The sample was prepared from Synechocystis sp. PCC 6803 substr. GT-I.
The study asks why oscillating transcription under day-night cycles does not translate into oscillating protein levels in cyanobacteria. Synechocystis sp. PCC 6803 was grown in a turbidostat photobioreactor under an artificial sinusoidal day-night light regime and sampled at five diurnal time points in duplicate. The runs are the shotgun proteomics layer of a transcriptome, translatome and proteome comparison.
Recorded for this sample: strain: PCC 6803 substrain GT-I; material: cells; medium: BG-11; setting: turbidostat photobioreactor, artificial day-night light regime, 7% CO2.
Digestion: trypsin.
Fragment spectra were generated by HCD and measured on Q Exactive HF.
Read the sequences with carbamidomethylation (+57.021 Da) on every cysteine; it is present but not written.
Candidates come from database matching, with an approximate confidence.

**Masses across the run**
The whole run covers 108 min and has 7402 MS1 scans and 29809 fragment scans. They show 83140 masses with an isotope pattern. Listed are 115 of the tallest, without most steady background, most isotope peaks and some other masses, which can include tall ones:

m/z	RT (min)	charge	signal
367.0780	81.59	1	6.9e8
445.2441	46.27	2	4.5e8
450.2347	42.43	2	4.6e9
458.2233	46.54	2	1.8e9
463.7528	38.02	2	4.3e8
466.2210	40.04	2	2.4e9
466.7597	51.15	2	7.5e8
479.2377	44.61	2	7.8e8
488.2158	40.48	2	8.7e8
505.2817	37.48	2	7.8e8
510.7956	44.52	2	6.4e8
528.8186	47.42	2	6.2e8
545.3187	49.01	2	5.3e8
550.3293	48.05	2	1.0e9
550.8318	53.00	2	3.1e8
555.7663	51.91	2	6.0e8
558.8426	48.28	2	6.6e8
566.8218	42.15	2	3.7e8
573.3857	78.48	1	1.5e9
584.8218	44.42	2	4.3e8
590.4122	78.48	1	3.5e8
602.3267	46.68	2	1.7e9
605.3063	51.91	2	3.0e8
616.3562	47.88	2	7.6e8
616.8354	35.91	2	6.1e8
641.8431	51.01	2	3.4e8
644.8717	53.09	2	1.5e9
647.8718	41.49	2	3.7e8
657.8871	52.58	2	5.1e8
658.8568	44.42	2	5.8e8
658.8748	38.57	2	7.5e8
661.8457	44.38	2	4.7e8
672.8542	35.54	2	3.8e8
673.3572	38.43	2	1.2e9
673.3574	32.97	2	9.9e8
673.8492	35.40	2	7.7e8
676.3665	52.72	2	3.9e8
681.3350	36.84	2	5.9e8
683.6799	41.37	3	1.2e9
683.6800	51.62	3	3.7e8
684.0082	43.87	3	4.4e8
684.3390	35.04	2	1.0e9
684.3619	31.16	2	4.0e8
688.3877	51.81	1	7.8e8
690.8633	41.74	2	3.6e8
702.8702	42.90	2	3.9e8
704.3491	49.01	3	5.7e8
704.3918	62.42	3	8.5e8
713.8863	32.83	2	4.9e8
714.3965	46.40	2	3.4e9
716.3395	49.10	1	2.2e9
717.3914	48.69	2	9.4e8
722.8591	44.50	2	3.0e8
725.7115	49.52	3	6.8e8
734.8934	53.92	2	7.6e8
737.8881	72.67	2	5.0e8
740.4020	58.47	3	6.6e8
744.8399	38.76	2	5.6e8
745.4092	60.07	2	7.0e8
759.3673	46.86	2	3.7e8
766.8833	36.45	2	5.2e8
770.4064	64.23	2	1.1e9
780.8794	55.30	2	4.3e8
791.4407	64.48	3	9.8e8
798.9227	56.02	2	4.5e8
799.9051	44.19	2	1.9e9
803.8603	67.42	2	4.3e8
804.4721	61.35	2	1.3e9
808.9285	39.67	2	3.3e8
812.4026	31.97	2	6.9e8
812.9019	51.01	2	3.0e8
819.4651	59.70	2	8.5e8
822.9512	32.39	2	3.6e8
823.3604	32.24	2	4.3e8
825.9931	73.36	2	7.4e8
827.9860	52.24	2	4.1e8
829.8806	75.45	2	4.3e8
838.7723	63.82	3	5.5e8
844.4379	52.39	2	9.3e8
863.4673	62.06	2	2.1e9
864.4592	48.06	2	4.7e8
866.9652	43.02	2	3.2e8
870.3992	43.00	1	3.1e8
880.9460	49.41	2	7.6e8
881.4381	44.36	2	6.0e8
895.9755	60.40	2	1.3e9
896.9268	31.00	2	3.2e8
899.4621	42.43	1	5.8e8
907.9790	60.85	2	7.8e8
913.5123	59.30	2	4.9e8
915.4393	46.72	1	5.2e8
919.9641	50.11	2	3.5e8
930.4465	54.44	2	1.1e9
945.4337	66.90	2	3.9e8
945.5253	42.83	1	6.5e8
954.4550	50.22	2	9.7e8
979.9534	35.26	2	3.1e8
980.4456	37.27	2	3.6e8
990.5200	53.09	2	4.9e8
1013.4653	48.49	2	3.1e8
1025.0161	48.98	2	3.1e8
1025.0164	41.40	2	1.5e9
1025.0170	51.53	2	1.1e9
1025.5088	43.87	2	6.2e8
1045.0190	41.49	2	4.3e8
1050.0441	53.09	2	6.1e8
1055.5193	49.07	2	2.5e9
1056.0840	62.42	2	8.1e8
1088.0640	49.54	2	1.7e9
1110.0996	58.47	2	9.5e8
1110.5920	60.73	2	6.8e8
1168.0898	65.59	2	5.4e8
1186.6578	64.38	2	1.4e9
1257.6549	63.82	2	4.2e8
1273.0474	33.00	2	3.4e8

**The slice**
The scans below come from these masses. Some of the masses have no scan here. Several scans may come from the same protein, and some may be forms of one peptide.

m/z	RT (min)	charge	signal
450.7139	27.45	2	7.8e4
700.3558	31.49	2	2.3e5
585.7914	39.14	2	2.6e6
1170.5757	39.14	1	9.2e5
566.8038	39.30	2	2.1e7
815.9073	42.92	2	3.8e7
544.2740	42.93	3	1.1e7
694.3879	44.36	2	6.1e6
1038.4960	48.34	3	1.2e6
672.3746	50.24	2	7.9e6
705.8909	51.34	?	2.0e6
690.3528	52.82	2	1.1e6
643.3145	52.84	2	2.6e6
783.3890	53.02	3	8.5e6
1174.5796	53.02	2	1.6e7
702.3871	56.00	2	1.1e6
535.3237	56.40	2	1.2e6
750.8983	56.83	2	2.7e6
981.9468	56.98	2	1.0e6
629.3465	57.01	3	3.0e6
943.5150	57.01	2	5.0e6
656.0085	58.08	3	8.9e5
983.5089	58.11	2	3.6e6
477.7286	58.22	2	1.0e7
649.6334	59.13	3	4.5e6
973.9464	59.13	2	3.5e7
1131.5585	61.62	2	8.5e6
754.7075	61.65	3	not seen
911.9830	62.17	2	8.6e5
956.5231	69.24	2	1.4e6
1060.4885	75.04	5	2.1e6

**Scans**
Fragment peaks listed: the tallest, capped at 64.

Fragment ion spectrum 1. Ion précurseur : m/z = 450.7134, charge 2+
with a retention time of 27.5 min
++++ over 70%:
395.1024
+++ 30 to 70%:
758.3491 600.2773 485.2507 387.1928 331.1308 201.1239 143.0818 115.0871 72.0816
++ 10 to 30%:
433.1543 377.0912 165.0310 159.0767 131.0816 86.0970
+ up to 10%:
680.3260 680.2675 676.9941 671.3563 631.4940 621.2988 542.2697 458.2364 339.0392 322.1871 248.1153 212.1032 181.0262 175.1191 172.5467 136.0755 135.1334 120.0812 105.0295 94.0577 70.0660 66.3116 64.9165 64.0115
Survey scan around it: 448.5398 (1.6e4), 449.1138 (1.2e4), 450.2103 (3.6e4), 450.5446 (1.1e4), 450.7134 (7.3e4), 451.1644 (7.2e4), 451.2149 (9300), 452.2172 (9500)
Sequence: AASADYFR
Confidence: 0.99
Lower-ranked matches: none in contention
What each peak is:
175.1191: y1
322.1871: y2
485.2507: y3
600.2773: y4
758.3491: y6
143.0818: b2
212.1032: b3-H2O
115.0871: a2
120.0812: immonium F
136.0755: immonium Y

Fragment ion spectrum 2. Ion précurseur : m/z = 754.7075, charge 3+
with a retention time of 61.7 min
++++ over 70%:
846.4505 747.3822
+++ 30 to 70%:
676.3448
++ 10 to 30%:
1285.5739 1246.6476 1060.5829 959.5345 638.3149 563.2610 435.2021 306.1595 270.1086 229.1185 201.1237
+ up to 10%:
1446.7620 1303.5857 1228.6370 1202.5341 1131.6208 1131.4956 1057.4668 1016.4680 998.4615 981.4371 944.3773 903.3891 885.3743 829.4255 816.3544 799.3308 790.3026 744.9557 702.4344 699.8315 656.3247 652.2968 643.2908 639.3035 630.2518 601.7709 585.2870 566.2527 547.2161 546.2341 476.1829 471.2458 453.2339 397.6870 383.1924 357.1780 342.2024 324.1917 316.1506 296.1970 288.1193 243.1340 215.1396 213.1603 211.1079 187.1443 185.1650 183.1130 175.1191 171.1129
Sequence: EVIENACSIDATIVAIQEMR
Confidence: 0.99
Lower-ranked matches: none in contention
What each peak is:
175.1191: y1
306.1595: y2
435.2021: y3
563.2610: y4
676.3448: y5
747.3822: y6
846.4505: y7
959.5345: y8
1060.5829: y9
1131.6208: y10
1246.6476: y11
1446.7620: y13
229.1185: b2
342.2024: b3
471.2458: b4
585.2870: b5
656.3247: b6
816.3544: b7
903.3891: b8
1016.4680: b9
1131.4956: b10
1202.5341: b11
1303.5857: b12
546.2341: y4-NH3
829.4255: y7-NH3
1228.6370: y11-H2O
211.1079: b2-H2O
324.1917: b3-H2O
453.2339: b4-H2O
638.3149: b6-H2O
639.3035: b6-NH3
799.3308: b7-NH3
885.3743: b8-H2O
998.4615: b9-H2O
1285.5739: b12-H2O
201.1237: a2
171.1129: int VA
185.1650: int VI-CO
187.1443: int TI-CO
213.1603: int VI
215.1396: int TI
243.1340: int IE
270.1086: int DAT-H2O
288.1193: int DAT
316.1506: int SID
357.1780: int IEN
476.1829: int CSID

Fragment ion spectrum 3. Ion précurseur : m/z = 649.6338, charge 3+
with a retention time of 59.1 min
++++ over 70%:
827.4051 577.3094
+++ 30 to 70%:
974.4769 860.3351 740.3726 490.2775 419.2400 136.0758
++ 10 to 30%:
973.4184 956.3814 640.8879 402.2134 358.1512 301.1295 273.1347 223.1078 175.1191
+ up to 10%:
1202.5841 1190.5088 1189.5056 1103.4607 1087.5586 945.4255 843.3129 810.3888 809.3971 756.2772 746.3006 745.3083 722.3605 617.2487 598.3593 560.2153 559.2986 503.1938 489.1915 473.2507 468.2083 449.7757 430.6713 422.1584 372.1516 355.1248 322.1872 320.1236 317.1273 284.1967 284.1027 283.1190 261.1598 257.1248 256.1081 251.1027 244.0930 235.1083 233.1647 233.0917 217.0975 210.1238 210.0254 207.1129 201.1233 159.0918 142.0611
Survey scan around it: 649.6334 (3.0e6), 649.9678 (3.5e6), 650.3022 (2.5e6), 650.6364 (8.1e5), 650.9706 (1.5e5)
Sequence: NWGMQQDLFSYSAPFR
Confidence: 0.99
Lower-ranked matches: none in contention
What each peak is:
175.1191: y1
322.1872: y2
419.2400: y3
210.1238: y3++
490.2775: y4
577.3094: y5
740.3726: y6
827.4051: y7
974.4769: y8
1087.5586: y9
1202.5841: y10
301.1295: b2
358.1512: b3
489.1915: b4
617.2487: b5
745.3083: b6
860.3351: b7
973.4184: b8
402.2134: y3-NH3
473.2507: y4-NH3
559.2986: y5-H2O
722.3605: y6-H2O
809.3971: y7-H2O
283.1190: b2-H2O
284.1027: b2-NH3
843.3129: b7-NH3
1103.4607: b9-NH3
1189.5056: b10-H2O
273.1347: a2
945.4255: a8
207.1129: int FS-CO
217.0975: int FS-H2O
223.1078: int SY-CO
233.0917: int SY-H2O
233.1647: int LF-CO
235.1083: int FS
244.0930: int QD
251.1027: int SY
257.1248: int QQ
261.1598: int LF
317.1273: int GMQ
372.1516: int QQD
503.1938: int MQQD
136.0758: immonium Y
159.0918: immonium W
1190.5088: b10-H2O 13C

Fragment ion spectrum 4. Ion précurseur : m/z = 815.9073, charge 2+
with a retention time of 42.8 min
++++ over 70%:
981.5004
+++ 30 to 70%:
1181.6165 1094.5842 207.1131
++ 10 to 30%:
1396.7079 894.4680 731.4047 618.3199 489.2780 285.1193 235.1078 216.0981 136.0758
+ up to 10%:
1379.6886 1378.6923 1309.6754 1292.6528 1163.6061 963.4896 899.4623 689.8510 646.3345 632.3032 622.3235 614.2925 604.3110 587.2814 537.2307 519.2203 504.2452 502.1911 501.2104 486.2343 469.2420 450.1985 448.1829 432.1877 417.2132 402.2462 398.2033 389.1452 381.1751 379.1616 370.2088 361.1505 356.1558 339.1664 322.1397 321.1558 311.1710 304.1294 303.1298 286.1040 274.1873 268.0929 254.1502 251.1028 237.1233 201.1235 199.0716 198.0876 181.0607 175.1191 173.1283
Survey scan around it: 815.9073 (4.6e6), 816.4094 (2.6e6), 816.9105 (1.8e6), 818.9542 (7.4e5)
Sequence: AYSQSISYLESQVR
Confidence: 0.99
Lower-ranked matches: none in contention
What each peak is:
175.1191: y1
274.1873: y2
402.2462: y3
489.2780: y4
618.3199: y5
731.4047: y6
894.4680: y7
981.5004: y8
1094.5842: y9
1181.6165: y10
1309.6754: y11
1396.7079: y12
235.1078: b2
322.1397: b3
450.1985: b4
537.2307: b5
963.4896: y8-H2O
1163.6061: y10-H2O
1292.6528: y11-NH3
646.3345: y11-H2O++
1378.6923: y12-H2O
1379.6886: y12-NH3
689.8510: y12-H2O++
304.1294: b3-H2O
432.1877: b4-H2O
519.2203: b5-H2O
632.3032: b6-H2O
207.1131: a2
173.1283: int SI-CO
198.0876: int SQ-H2O
201.1235: int SI
216.0981: int SQ
251.1028: int YS
285.1193: int SQS-H2O
303.1298: int SQS
361.1505: int YSQ-H2O
379.1616: int YSQ
136.0758: immonium Y

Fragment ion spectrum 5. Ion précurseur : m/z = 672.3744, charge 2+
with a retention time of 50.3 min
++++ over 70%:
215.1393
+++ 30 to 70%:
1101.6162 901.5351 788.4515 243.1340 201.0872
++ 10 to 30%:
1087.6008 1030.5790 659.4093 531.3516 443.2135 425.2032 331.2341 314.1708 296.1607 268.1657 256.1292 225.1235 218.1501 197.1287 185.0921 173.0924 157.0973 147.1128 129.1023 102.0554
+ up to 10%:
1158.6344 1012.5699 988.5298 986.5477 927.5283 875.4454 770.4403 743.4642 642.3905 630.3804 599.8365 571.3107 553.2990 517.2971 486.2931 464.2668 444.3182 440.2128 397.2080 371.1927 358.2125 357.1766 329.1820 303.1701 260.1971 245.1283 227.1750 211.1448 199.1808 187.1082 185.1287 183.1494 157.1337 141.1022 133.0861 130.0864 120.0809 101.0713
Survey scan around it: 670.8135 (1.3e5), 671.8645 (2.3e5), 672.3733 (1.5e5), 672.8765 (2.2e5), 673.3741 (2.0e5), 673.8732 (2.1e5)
Sequence: ELAELEQSLLAK
Confidence: 0.99
Lower-ranked matches: none in contention
What each peak is:
147.1128: y1
218.1501: y2
331.2341: y3
444.3182: y4
531.3516: y5
659.4093: y6
788.4515: y7
901.5351: y8
1030.5790: y9
1101.6162: y10
243.1340: b2
314.1708: b3
443.2135: b4
129.1023: y1-H2O
130.0864: y1-NH3
770.4403: y7-H2O
1012.5699: y9-H2O
225.1235: b2-H2O
296.1607: b3-H2O
425.2032: b4-H2O
102.0554: a1
215.1393: a2
157.1337: int LA-CO
173.0924: int AE-CO
185.1287: int LA
199.1808: int LL-CO
201.0872: int AE
227.1750: int LL
329.1820: int QSL
371.1927: int LEQ
101.0713: immonium Q

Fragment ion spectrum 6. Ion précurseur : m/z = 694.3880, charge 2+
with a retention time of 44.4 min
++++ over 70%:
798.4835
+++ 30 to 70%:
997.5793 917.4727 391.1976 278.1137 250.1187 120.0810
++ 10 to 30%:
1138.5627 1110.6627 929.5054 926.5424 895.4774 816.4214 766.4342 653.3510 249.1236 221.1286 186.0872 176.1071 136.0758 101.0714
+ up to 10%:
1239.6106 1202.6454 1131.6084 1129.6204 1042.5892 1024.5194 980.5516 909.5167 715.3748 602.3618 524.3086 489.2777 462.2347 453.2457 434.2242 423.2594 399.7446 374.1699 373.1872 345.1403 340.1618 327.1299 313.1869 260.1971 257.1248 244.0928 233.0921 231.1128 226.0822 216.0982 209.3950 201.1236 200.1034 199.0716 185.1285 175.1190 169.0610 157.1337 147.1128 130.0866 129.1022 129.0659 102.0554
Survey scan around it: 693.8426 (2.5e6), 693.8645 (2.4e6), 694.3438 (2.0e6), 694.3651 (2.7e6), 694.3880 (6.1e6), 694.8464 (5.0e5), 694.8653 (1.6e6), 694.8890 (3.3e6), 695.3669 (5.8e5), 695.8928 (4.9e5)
Sequence: NYIAQPVLNLSR
Confidence: 0.99
Lower-ranked matches: none in contention
What each peak is:
175.1190: y1
489.2777: y4
602.3618: y5
798.4835: y7
399.7446: y7++
926.5424: y8
997.5793: y9
1110.6627: y10
278.1137: b2
391.1976: b3
462.2347: b4
909.5167: y8-NH3
980.5516: y9-NH3
373.1872: b3-H2O
374.1699: b3-NH3
250.1187: a2
157.1337: int IA-CO
185.1285: int IA
200.1034: int AQ
201.1236: int LS
313.1869: int IAQ
101.0714: immonium Q
136.0758: immonium Y
Further peaks fit a co-eluting peptide: FTNEEIETYLK, charge 2, m/z 693.84; its peaks: y1 147.1128, b2 249.1236, y2 260.1971, y3 423.2594, y4 524.3086, y5 653.3510, y6 766.4342, y7 895.4774, y8 1024.5194, y9 1138.5627, y10 1239.6106

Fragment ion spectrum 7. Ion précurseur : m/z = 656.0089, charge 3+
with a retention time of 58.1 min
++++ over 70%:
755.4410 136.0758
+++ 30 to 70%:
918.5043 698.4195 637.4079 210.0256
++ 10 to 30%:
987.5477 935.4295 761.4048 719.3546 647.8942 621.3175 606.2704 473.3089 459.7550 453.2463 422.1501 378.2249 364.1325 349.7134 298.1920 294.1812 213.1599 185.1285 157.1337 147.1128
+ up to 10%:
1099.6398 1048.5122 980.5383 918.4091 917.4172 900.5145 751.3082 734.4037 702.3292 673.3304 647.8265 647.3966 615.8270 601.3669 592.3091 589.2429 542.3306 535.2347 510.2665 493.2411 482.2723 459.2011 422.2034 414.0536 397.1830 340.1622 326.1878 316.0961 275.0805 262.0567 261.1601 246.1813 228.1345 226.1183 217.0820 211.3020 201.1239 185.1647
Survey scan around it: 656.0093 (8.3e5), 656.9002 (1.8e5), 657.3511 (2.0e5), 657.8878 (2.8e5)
Sequence: ALNCFLTDIYGPQNIVK
Confidence: 0.99
Lower-ranked matches: none in contention
What each peak is:
147.1128: y1
246.1813: y2
473.3089: y4
601.3669: y5
698.4195: y6
349.7134: y6++
755.4410: y7
378.2249: y7++
918.5043: y8
459.7550: y8++
185.1285: b2
459.2011: b4
606.2704: b5
719.3546: b6
935.4295: b8
1048.5122: b9
615.8270: y11-NH3++
589.2429: b5-NH3
702.3292: b6-NH3
917.4172: b8-H2O
918.4091: b8-NH3
157.1337: a2
185.1647: int IV-CO
213.1599: int IV
217.0820: int TD
226.1183: int PQ
228.1345: int LN
261.1601: int FL
275.0805: int NC
340.1622: int PQN
397.1830: int GPQN
422.1501: int NCF
453.2463: int PQNI
535.2347: int LNCF
136.0758: immonium Y

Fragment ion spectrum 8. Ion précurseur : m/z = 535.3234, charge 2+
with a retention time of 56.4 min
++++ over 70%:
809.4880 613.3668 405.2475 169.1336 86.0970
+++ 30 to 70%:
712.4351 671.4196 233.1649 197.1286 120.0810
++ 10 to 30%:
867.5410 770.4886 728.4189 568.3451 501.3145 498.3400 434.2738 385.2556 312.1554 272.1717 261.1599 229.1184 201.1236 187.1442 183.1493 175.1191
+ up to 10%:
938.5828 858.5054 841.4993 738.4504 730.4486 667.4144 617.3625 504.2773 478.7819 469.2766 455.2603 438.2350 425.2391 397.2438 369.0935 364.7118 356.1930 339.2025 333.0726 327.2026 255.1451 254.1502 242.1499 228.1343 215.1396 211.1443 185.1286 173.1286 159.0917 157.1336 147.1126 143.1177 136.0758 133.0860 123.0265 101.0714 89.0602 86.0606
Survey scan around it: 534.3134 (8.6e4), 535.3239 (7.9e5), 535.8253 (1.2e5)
Sequence: IFPVDIIPR
Confidence: 0.99
Lower-ranked matches: none in contention
What each peak is:
175.1191: y1
272.1717: y2
385.2556: y3
498.3400: y4
613.3668: y5
712.4351: y6
809.4880: y7
405.2475: y7++
478.7819: y8++
261.1599: b2
255.1451: y2-NH3
233.1649: a2
169.1336: int PV-CO
183.1493: int IP-CO
197.1286: int PV
201.1236: int DI-CO
211.1443: int IP
229.1184: int DI
312.1554: int PVD
425.2391: int PVDI
86.0970: immonium L/I
120.0810: immonium F

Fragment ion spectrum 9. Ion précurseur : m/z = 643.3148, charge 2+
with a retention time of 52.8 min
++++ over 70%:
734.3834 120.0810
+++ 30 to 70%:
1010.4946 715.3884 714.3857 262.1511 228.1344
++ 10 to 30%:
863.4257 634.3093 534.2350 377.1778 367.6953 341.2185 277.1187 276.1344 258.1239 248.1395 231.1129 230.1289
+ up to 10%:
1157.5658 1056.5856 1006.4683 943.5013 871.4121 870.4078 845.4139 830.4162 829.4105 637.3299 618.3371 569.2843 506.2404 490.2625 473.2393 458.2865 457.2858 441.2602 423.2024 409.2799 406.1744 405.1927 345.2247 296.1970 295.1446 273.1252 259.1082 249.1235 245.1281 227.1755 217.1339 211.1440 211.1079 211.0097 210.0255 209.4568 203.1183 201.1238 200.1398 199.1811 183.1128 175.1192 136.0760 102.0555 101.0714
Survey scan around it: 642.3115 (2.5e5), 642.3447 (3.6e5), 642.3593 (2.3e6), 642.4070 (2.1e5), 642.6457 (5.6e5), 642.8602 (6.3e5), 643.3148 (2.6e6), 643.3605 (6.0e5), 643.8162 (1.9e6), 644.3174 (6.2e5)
Sequence: QFFEPFIN[Deamidated]SR
Confidence: 0.99
Lower-ranked matches: none in contention
What each peak is:
175.1192: y1
262.1511: y2
377.1778: y3
490.2625: y4
637.3299: y5
734.3834: y6
367.6953: y6++
863.4257: y7
1010.4946: y8
1157.5658: y9
276.1344: b2
423.2024: b3
473.2393: y4-NH3
845.4139: y7-H2O
258.1239: b2-H2O
259.1082: b2-NH3
405.1927: b3-H2O
406.1744: b3-NH3
534.2350: b4-H2O
1006.4683: b8-H2O
101.0714: a1
248.1395: a2
634.3093: precursor-H2O++
217.1339: int PF-CO
245.1281: int PF
249.1235: int FE-CO
277.1187: int FE
295.1446: int FF
102.0555: immonium E
120.0810: immonium F

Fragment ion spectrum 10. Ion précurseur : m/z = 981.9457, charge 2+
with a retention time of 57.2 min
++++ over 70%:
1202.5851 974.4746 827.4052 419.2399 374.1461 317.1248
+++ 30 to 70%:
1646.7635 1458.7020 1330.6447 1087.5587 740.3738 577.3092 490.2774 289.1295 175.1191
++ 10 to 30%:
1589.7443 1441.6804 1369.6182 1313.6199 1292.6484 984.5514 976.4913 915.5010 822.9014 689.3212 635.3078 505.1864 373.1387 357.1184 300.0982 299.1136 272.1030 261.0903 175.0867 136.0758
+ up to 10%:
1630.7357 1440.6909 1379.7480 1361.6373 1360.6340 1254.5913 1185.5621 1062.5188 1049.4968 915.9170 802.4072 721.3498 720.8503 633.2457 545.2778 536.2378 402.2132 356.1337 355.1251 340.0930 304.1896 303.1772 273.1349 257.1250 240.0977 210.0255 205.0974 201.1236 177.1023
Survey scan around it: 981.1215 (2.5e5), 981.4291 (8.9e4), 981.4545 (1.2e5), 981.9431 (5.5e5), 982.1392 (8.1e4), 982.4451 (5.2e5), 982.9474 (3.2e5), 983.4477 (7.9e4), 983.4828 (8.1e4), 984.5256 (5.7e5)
Against scan 3, this peptide measures about 16.00 Da heavier. Recurring here: scan 3's y3, y4, y5, y6, y7, y8, y9 and y10. Moved by the same mass: that scan's b2 to 317.1248, b3 to 374.1461, b4 to 505.1864, b5 to 633.2457.
Sequence: NW[Oxidation]GMQQDLFSYSAPFR
Confidence: 0.99
Lower-ranked matches: none in contention
What each peak is:
175.1191: y1
419.2399: y3
490.2774: y4
577.3092: y5
740.3738: y6
827.4052: y7
974.4746: y8
1087.5587: y9
1202.5851: y10
1330.6447: y11
1458.7020: y12
1589.7443: y13
1646.7635: y14
317.1248: b2
374.1461: b3
505.1864: b4
633.2457: b5
402.2132: y3-NH3
1185.5621: y10-NH3
1313.6199: y11-NH3
1440.6909: y12-H2O
1441.6804: y12-NH3
720.8503: y12-H2O++
915.9170: y15-H2O++
299.1136: b2-H2O
300.0982: b2-NH3
356.1337: b3-H2O
357.1184: b3-NH3
289.1295: a2
257.1250: int QQ
136.0758: immonium Y
721.3498: y12-H2O++ 13C
Further peaks fit a co-eluting peptide: GFMEQDDYELVVEEMK, charge 2, m/z 981.43; its peaks: b2 205.0974, y4 536.2378, y5 635.3078, y10 1254.5913, y11 1369.6182

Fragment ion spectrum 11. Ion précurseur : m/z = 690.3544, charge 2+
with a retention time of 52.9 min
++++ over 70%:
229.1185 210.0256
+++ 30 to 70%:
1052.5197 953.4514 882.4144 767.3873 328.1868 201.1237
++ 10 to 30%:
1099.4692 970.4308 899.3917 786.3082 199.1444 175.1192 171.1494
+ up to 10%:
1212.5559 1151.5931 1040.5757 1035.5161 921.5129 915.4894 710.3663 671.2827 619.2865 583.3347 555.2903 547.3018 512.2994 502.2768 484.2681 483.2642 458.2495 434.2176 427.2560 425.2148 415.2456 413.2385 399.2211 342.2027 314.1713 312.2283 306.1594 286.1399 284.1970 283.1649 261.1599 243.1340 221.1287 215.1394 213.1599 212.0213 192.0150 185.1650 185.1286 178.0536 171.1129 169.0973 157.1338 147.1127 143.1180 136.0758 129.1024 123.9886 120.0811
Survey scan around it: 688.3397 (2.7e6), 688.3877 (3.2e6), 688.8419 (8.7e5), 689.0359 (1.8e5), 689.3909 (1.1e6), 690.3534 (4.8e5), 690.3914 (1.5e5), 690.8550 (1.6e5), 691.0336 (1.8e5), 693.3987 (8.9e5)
Sequence: DLVVADGYLQMR
Confidence: 0.99
Lower-ranked matches: none in contention
What each peak is:
175.1192: y1
306.1594: y2
434.2176: y3
547.3018: y4
710.3663: y5
767.3873: y6
882.4144: y7
953.4514: y8
1052.5197: y9
1151.5931: y10
229.1185: b2
328.1868: b3
427.2560: b4
201.1237: a2
143.1180: int VA-CO
171.1129: int VA
171.1494: int VV-CO
185.1650: int LV-CO
199.1444: int VV
213.1599: int LV
286.1399: int VAD
312.2283: int LVV
136.0758: immonium Y

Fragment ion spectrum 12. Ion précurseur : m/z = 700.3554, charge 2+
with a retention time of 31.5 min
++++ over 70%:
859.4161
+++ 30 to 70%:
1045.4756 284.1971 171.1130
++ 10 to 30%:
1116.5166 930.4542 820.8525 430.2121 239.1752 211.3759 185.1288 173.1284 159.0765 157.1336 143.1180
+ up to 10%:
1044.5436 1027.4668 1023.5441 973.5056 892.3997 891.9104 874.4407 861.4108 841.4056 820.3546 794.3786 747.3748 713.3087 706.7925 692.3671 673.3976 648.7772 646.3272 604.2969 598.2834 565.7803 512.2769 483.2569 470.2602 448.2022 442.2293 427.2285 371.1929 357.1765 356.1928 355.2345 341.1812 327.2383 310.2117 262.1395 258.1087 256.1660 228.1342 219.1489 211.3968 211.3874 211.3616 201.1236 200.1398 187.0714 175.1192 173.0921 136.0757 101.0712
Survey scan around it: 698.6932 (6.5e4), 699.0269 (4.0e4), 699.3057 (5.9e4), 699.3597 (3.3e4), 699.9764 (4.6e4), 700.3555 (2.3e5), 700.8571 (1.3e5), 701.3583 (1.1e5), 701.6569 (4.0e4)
Sequence: VALAN[Deamidated]APGTGVADDK
Confidence: 0.99
Lower-ranked matches: none in contention
What each peak is:
262.1395: y2
448.2022: y4
604.2969: y6
859.4161: y9
430.2121: y9++
930.4542: y10
1045.4756: y11
1116.5166: y12
171.1130: b2
284.1971: b3
355.2345: b4
470.2602: b5
1023.5441: b12
841.4056: y9-H2O
1027.4668: y11-H2O
143.1180: a2
327.2383: a4
157.1336: int AL-CO
159.0765: int GT
185.1288: int AL
187.0714: int AN[Deamidated]
228.1342: int GVA
256.1660: int ALA
258.1087: int AN[Deamidated]A
371.1929: int ALAN[Deamidated]
483.2569: int PGTGVA

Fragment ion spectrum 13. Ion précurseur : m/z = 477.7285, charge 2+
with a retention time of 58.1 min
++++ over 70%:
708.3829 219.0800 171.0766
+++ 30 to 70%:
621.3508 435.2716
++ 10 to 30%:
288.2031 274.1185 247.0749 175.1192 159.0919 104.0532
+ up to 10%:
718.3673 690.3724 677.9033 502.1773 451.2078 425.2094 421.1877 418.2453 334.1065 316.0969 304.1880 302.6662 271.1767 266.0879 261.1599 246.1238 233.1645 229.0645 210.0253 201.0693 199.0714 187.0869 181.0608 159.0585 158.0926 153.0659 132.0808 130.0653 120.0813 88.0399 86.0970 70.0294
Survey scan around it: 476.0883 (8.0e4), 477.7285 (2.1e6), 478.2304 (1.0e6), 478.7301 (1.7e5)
Sequence: DMSWFLR
Confidence: 0.99
Lower-ranked matches: none in contention
What each peak is:
175.1192: y1
288.2031: y2
435.2716: y3
621.3508: y4
708.3829: y5
247.0749: b2
334.1065: b3
158.0926: y1-NH3
271.1767: y2-NH3
418.2453: y3-NH3
302.6662: y4-NH3++
690.3724: y5-H2O
229.0645: b2-H2O
316.0969: b3-H2O
502.1773: b4-H2O
88.0399: a1
219.0800: a2
233.1645: int FL-CO
246.1238: int SW-CO
261.1599: int FL
274.1185: int SW
421.1877: int SWF
86.0970: immonium L/I
104.0532: immonium M
120.0813: immonium F
159.0919: immonium W

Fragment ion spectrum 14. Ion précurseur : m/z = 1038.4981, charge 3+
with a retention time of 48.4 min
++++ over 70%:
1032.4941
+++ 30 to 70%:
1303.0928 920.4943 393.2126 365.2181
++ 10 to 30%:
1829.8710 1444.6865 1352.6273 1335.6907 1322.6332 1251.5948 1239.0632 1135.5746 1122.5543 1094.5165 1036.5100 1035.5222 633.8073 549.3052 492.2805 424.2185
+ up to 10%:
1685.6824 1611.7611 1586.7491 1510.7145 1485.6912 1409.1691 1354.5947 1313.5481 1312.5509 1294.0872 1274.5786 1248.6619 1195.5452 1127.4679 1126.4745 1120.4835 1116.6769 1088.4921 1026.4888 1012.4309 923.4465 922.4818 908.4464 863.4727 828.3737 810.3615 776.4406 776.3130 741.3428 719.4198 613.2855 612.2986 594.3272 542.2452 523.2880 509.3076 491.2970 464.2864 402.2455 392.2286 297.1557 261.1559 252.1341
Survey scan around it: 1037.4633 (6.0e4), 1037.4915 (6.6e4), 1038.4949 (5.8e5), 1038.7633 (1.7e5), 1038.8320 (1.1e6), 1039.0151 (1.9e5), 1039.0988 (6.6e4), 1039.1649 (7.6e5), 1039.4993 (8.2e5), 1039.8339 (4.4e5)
Sequence: QPALVGASSDSRN[Deamidated]GSVTYAESN[Deamidated]GSGGLFGGLR
Confidence: 0.90
Lower-ranked matches: none in contention
What each peak is:
402.2455: y4
719.4198: y7
776.4406: y8
863.4727: y9
920.4943: y10
1035.5222: y11
1122.5543: y12
1251.5948: y13
1322.6332: y14
1485.6912: y15
1586.7491: y16
1829.8710: y19
1094.5165: y22++
1195.5452: y24++
1239.0632: y25++
1274.5786: y26++
1303.0928: y27++
1352.6273: y28++
1409.1691: y29++
1444.6865: y30++
297.1557: b3
509.3076: b5
1294.0872: y27-H2O++
392.2286: b4-H2O
393.2126: b4-NH3
491.2970: b5-H2O
492.2805: b5-NH3
908.4464: b10-H2O
633.8073: b13-H2O++
1510.7145: b16-NH3
1611.7611: b17-NH3
1088.4921: b22-H2O++
1032.4941: precursor-H2O+++

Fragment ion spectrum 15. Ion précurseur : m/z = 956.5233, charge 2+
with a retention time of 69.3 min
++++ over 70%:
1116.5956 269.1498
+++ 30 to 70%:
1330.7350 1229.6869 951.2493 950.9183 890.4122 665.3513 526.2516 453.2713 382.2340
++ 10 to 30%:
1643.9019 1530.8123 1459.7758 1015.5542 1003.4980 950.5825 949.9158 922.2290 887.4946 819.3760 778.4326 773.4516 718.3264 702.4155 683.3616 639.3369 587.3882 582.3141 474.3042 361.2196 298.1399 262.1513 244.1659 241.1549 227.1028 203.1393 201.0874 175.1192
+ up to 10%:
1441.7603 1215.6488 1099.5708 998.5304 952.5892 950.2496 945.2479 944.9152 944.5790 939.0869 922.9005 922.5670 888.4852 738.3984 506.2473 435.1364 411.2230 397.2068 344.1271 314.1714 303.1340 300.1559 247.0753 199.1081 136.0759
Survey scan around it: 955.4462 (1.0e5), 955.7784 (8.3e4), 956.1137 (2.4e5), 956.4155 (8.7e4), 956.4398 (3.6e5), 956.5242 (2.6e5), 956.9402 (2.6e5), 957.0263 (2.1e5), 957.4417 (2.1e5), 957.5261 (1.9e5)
Sequence: [Delta:H(2)C(2)]-LEIAETLTQNADLIVSR
Confidence: 0.90
Lower-ranked matches: none in contention
What each peak is:
175.1192: y1
262.1513: y2
361.2196: y3
474.3042: y4
587.3882: y5
702.4155: y6
773.4516: y7
887.4946: y8
1015.5542: y9
1116.5956: y10
1229.6869: y11
1330.7350: y12
1459.7758: y13
1530.8123: y14
1643.9019: y15
269.1498: b2
382.2340: b3
453.2713: b4
582.3141: b5
683.3616: b6
998.5304: y9-NH3
1099.5708: y10-NH3
1441.7603: y13-H2O
665.3513: b6-H2O
778.4326: b7-H2O
241.1549: a2
201.0874: int AE
300.1559: int ADL
314.1714: int EIA

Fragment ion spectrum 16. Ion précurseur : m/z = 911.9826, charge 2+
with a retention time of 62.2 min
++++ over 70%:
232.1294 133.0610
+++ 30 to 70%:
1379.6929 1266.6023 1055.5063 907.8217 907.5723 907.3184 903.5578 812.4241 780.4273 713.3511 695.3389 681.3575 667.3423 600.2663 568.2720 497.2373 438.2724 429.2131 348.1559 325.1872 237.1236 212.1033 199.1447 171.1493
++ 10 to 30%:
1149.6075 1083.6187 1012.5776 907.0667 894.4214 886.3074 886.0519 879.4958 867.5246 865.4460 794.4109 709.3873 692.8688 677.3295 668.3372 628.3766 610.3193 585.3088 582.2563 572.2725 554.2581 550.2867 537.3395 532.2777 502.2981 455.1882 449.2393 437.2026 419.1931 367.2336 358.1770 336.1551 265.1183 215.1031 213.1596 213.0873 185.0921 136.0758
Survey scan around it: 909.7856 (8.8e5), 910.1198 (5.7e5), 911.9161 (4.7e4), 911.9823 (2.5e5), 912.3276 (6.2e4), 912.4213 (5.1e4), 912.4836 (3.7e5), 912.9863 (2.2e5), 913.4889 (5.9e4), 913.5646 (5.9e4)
Sequence: YTTYAIVAGDPNIIVVN
Confidence: 0.95
Lower-ranked matches: YTTAYIVAGDPNIIVVN 0.05
The order of two neighbouring residues is in doubt.
What each peak is for the leading candidate:
133.0610: y1
232.1294: y2
265.1183: b2
600.2663: b5
713.3511: b6
812.4241: b7
1055.5063: b10
1266.6023: b12
1379.6929: b13
215.1031: y2-NH3
348.1559: b3-H2O
582.2563: b5-H2O
695.3389: b6-H2O
794.4109: b7-H2O
865.4460: b8-H2O
237.1236: a2
572.2725: a5
325.1872: int PNI
336.1551: int TYA
437.2026: int TTYA
438.2724: int PNII
449.2393: int TYAI
537.3395: int PNIIV
136.0758: immonium Y

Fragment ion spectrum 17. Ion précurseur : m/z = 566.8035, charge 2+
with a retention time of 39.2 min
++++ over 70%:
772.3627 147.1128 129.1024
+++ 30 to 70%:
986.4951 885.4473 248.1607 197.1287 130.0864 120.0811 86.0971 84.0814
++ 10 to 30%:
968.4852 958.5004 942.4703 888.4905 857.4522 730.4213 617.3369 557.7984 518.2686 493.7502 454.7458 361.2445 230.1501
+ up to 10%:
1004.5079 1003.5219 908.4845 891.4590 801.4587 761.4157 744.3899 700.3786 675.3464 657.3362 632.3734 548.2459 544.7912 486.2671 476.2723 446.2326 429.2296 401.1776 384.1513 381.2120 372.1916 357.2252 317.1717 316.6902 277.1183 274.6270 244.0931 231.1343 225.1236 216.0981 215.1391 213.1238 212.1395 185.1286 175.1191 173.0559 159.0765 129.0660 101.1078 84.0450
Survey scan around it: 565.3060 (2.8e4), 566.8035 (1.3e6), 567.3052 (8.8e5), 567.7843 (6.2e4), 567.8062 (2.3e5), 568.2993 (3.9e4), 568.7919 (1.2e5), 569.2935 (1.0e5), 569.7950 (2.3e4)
Sequence: [Gln->pyro-Glu]-QIFERDITK
Confidence: 0.99
Lower-ranked matches: none in contention
What each peak is:
147.1128: y1
248.1607: y2
361.2445: y3
476.2723: y4
632.3734: y5
316.6902: y5++
761.4157: y6
381.2120: y6++
908.4845: y7
454.7458: y7++
225.1236: b2
372.1916: b3
657.3362: b5
772.3627: b6
885.4473: b7
986.4951: b8
493.7502: b8++
129.1024: y1-H2O
130.0864: y1-NH3
230.1501: y2-H2O
231.1343: y2-NH3
744.3899: y6-NH3
891.4590: y7-NH3
446.2326: y7-NH3++
968.4852: b8-H2O
84.0450: a1
197.1287: a2
857.4522: a7
958.5004: a8
557.7984: precursor-H2O++
215.1391: int IT
277.1183: int FE
401.1776: int ERD
486.2671: int RDIT
548.2459: int FERD
84.0814: immonium K-NH3
86.0971: immonium L/I
101.1078: immonium K
120.0811: immonium F

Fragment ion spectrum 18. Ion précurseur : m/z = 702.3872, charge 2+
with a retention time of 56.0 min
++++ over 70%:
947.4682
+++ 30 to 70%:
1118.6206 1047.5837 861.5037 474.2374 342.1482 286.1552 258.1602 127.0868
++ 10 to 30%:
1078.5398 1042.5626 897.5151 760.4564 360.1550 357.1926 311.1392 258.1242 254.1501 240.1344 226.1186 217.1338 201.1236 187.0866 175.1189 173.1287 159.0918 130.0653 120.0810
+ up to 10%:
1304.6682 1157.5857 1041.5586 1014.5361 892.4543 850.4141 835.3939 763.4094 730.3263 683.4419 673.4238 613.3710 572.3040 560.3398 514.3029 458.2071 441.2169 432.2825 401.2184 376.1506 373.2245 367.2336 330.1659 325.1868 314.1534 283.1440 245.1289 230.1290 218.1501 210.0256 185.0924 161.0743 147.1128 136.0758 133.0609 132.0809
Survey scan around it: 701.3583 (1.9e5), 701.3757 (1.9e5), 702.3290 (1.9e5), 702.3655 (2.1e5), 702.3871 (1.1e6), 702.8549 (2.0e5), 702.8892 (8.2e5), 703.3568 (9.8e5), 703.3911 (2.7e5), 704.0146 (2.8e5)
Sequence: VWAWTSLQTLAK
Confidence: 0.99
Lower-ranked matches: none in contention
What each peak is:
147.1128: y1
218.1501: y2
432.2825: y4
560.3398: y5
673.4238: y6
760.4564: y7
861.5037: y8
1047.5837: y9
1118.6206: y10
286.1552: b2
357.1926: b3
201.1236: y2-NH3
258.1602: a2
159.0918: immonium W

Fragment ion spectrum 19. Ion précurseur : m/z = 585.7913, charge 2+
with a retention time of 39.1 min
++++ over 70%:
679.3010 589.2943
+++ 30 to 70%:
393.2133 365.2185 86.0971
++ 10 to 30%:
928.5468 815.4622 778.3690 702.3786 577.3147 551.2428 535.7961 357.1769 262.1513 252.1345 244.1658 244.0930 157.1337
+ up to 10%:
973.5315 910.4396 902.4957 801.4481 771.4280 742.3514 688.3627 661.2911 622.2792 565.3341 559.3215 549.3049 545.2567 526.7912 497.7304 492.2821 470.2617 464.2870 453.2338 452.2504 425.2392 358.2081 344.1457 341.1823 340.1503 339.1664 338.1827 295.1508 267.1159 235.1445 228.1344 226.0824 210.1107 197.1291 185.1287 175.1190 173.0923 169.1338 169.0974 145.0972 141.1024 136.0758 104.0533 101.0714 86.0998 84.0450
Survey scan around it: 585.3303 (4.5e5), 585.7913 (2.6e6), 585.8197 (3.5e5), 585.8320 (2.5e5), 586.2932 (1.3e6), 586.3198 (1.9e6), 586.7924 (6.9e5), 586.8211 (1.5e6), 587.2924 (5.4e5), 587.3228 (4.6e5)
Sequence: [Gln->pyro-Glu]-QPALVGASSDSR
Confidence: 0.99
Lower-ranked matches: none in contention
What each peak is:
175.1190: y1
262.1513: y2
551.2428: y5
622.2792: y6
679.3010: y7
340.1503: y7++
778.3690: y8
393.2133: b4
492.2821: b5
549.3049: b6
661.2911: y7-H2O
84.0450: a1
252.1345: a3
365.2185: a4
464.2870: a5
228.1344: int VGA
86.0971: immonium L/I
101.0714: immonium Q
Further peaks fit a co-eluting peptide: VPATIEEIAAR, charge 2, m/z 585.33; its peaks: b2 197.1291, y5 559.3215, y6 688.3627, y7 801.4481, y8 902.4957, y9 973.5315

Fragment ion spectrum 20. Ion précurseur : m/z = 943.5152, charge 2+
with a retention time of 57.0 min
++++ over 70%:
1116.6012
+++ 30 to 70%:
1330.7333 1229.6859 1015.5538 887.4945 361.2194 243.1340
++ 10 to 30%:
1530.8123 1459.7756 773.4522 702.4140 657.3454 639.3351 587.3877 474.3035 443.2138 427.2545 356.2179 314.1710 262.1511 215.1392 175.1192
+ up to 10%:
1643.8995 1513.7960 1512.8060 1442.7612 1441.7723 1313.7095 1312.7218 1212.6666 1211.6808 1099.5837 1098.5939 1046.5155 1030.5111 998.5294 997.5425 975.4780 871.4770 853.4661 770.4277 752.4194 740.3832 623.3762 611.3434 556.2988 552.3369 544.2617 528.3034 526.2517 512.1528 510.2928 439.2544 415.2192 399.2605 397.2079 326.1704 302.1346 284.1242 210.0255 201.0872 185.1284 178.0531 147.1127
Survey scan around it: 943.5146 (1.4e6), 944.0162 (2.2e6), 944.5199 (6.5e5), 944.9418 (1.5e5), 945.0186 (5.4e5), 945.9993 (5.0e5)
Relative to scan 15, this peptide measures about 26.02 Da lighter. The peaks in common include scan 15's y8, y9, y10, y11, y12, y13, y14 and y15. Shifted by that mass: scan 15's b2 to 243.1340, b3 to 356.2179, b4 to 427.2545, b5 to 556.2988, b6 to 657.3454.
Sequence: LEIAETLTQNADLIVSR
Confidence: 0.99
Lower-ranked matches: none in contention
What each peak is:
175.1192: y1
262.1511: y2
361.2194: y3
474.3035: y4
587.3877: y5
702.4140: y6
773.4522: y7
887.4945: y8
1015.5538: y9
1116.6012: y10
1229.6859: y11
1330.7333: y12
1459.7756: y13
1530.8123: y14
1643.8995: y15
243.1340: b2
356.2179: b3
427.2545: b4
556.2988: b5
657.3454: b6
770.4277: b7
871.4770: b8
997.5425: y9-H2O
998.5294: y9-NH3
1098.5939: y10-H2O
1099.5837: y10-NH3
1211.6808: y11-H2O
1212.6666: y11-NH3
1312.7218: y12-H2O
1313.7095: y12-NH3
1441.7723: y13-H2O
1442.7612: y13-NH3
1512.8060: y14-H2O
1513.7960: y14-NH3
639.3351: b6-H2O
752.4194: b7-H2O
853.4661: b8-H2O
215.1392: a2
399.2605: a4
528.3034: a5
185.1284: int IA
201.0872: int AE
284.1242: int AET-H2O
302.1346: int AET
314.1710: int EIA
415.2192: int IAET
443.2138: int EIAE

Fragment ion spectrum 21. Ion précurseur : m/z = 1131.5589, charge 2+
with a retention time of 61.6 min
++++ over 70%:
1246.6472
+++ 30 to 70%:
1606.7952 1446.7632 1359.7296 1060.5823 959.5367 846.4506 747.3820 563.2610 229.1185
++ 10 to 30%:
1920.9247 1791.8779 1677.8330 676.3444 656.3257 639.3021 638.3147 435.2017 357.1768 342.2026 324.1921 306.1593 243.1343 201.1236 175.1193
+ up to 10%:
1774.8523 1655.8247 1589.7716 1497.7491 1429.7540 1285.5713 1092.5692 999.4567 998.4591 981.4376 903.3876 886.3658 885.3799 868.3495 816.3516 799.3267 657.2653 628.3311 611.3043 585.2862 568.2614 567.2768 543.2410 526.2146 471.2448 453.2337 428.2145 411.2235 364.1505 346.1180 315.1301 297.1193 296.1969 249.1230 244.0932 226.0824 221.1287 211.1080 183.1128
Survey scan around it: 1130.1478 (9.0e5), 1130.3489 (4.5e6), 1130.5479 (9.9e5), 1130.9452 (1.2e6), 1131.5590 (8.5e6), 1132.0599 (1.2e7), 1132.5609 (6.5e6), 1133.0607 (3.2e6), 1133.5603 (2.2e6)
Same neutral mass as scan 2, at another charge and at about the same time. The peaks in common include scan 2's y4, y5, y6, y7, y8, y9, y11 and y13.
Sequence: EVIENACSIDATIVAIQEMR
Confidence: 0.99
Lower-ranked matches: none in contention
What each peak is:
175.1193: y1
306.1593: y2
435.2017: y3
563.2610: y4
676.3444: y5
747.3820: y6
846.4506: y7
959.5367: y8
1060.5823: y9
1246.6472: y11
1359.7296: y12
1446.7632: y13
1606.7952: y14
1677.8330: y15
1791.8779: y16
1920.9247: y17
229.1185: b2
342.2026: b3
471.2448: b4
585.2862: b5
656.3257: b6
816.3516: b7
903.3876: b8
1589.7716: y14-NH3
1774.8523: y16-NH3
211.1080: b2-H2O
324.1921: b3-H2O
453.2337: b4-H2O
567.2768: b5-H2O
568.2614: b5-NH3
638.3147: b6-H2O
639.3021: b6-NH3
799.3267: b7-NH3
885.3799: b8-H2O
886.3658: b8-NH3
998.4591: b9-H2O
1285.5713: b12-H2O
201.1236: a2
628.3311: a6
226.0824: int EN-H2O
243.1343: int IE
244.0932: int EN
297.1193: int ENA-H2O
315.1301: int ENA
346.1180: int NAC
357.1768: int IEN
428.2145: int IENA
999.4567: b9-H2O 13C

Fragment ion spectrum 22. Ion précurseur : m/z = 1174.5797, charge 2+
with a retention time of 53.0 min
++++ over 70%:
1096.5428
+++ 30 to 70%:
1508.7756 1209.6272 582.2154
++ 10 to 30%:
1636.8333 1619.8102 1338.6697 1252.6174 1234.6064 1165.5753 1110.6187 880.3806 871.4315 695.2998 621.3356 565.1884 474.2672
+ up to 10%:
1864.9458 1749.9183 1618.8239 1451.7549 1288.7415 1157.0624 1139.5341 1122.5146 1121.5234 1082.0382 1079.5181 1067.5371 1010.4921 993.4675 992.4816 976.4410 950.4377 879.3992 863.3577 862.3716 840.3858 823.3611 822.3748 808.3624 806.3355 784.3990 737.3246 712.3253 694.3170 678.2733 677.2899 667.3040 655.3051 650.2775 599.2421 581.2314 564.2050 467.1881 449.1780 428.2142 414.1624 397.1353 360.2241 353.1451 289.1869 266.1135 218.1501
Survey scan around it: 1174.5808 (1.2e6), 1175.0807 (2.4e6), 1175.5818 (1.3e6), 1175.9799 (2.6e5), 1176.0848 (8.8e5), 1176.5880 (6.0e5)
Sequence: QGPSNDIQGLELPQSYFNAAAK
Confidence: 0.99
Lower-ranked matches: none in contention
What each peak is:
218.1501: y2
289.1869: y3
360.2241: y4
474.2672: y5
621.3356: y6
784.3990: y7
871.4315: y8
1096.5428: y10
1209.6272: y11
1338.6697: y12
1451.7549: y13
1508.7756: y14
1636.8333: y15
1749.9183: y16
1864.9458: y17
1082.0382: y20++
599.2421: b6
712.3253: b7
840.3858: b8
1010.4921: b10
1139.5341: b11
1252.6174: b12
1079.5181: y10-NH3
1618.8239: y15-H2O
1619.8102: y15-NH3
266.1135: b3-NH3
353.1451: b4-NH3
467.1881: b5-NH3
581.2314: b6-H2O
582.2154: b6-NH3
694.3170: b7-H2O
695.2998: b7-NH3
822.3748: b8-H2O
823.3611: b8-NH3
879.3992: b9-H2O
880.3806: b9-NH3
992.4816: b10-H2O
993.4675: b10-NH3
1121.5234: b11-H2O
1122.5146: b11-NH3
1234.6064: b12-H2O
1165.5753: precursor-H2O++
414.1624: int PSND
428.2142: int QGLE
655.3051: int PSNDIQ
737.3246: int PQSYFN

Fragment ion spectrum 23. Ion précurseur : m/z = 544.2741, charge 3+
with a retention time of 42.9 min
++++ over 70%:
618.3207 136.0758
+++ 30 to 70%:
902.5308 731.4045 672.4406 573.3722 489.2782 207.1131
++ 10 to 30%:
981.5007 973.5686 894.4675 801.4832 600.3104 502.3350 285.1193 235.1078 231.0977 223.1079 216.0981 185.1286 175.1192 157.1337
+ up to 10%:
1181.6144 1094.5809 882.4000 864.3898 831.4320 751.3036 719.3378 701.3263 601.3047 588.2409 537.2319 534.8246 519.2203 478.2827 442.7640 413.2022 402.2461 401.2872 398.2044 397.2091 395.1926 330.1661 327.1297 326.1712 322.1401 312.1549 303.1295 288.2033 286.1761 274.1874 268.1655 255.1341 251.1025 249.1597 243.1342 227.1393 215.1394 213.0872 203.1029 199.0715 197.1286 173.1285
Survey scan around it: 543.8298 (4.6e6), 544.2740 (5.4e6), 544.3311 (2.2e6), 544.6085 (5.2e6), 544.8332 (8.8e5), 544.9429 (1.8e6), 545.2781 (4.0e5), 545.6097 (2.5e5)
The same neutral mass as scan 4, in a different charge state and at about the same time. Shared peaks include that scan's y3, y4, y5, y6, y7, y8, y9 and y10.
Sequence: AYSQSISYLESQVR
Confidence: 0.99
Lower-ranked matches: none in contention
What each peak is:
175.1192: y1
274.1874: y2
402.2461: y3
489.2782: y4
618.3207: y5
731.4045: y6
894.4675: y7
981.5007: y8
1094.5809: y9
1181.6144: y10
235.1078: b2
322.1401: b3
537.2319: b5
600.3104: y5-H2O
519.2203: b5-H2O
719.3378: b7-H2O
882.4000: b8-H2O
207.1131: a2
215.1394: int LE-CO
216.0981: int SQ
223.1079: int YS-CO
243.1342: int LE
251.1025: int YS
285.1193: int SQS-H2O
303.1295: int SQS
312.1549: int LES-H2O
330.1661: int LES
136.0758: immonium Y
Further peaks fit a co-eluting peptide: LATEVATILR, charge 2, m/z 543.83; its peaks: b2 185.1286, b3 286.1761, y2 288.2033, y3 401.2872, y4 502.3350, y5 573.3722, y6 672.4406, y7 801.4832, y8 902.5308, y9 973.5686

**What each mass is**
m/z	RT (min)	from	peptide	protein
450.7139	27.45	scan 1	AASADYFR	apcE
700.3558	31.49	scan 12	VALAN[Deamidated]APGTGVADDK	sll0335
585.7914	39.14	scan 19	[Gln->pyro-Glu]-QPALVGASSDSR	apcE
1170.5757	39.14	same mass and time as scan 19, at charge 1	[Gln->pyro-Glu]-QPALVGASSDSR	apcE
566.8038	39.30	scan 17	[Gln->pyro-Glu]-QIFERDITK	apcE
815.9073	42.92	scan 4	AYSQSISYLESQVR	apcE
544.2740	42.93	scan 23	AYSQSISYLESQVR	apcE
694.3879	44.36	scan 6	NYIAQPVLNLSR	sll0335
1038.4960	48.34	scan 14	QPALVGASSDSRN[Deamidated]GSVTYAESN[Deamidated]GSGGLFGGLR	apcE
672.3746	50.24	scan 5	ELAELEQSLLAK	Slr1579 protein (P74611)
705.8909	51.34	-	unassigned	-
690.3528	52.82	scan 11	DLVVADGYLQMR	sll0335
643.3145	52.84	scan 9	QFFEPFIN[Deamidated]SR	apcE
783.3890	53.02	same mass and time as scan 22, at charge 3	QGPSNDIQGLELPQSYFNAAAK	apcE
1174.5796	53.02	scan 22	QGPSNDIQGLELPQSYFNAAAK	apcE
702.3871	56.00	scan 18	VWAWTSLQTLAK	Slr1579 protein (P74611)
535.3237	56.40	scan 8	IFPVDIIPR	sll0335
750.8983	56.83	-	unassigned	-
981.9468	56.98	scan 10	NW[Oxidation]GMQQDLFSYSAPFR	apcE
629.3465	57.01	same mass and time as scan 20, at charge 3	LEIAETLTQNADLIVSR	apcE
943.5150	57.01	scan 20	LEIAETLTQNADLIVSR	apcE
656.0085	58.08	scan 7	ALNCFLTDIYGPQNIVK	sll0335
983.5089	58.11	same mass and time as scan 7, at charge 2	ALNCFLTDIYGPQNIVK	sll0335
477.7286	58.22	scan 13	DMSWFLR	apcE
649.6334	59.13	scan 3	NWGMQQDLFSYSAPFR	apcE
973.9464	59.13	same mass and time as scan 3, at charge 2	NWGMQQDLFSYSAPFR	apcE
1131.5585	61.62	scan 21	EVIENACSIDATIVAIQEMR	apcE
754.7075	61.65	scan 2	EVIENACSIDATIVAIQEMR	apcE
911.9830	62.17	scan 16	YTTYAIVAGDPNIIVVN	apcE
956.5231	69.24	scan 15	[Delta:H(2)C(2)]-LEIAETLTQNADLIVSR	apcE
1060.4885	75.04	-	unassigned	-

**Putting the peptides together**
- Scans 1, 2, 3, 4, 9, 10, 13, 14, 15, 16, 17, 19, 20, 21, 22 and 23: 12 peptides of Phycobiliprotein ApcE (apcE, Q55544). These scans cover residues 54-70, 92-123, 155-178, 184-211, 242-263, 288-310, 332-341 and 410-425 of its 896 residues.
- Scans 5 and 18: 2 peptides of Slr1579 protein (slr1579, P74611). These scans cover residues 87-98 and 433-444 of its 562 residues.
- Scans 6, 7, 8, 11 and 12: 5 peptides of Uncharacterized protein sll0335 (sll0335, Q55587). These scans cover residues 71-79, 99-115, 254-265, 310-324 and 405-416 of its 481 residues.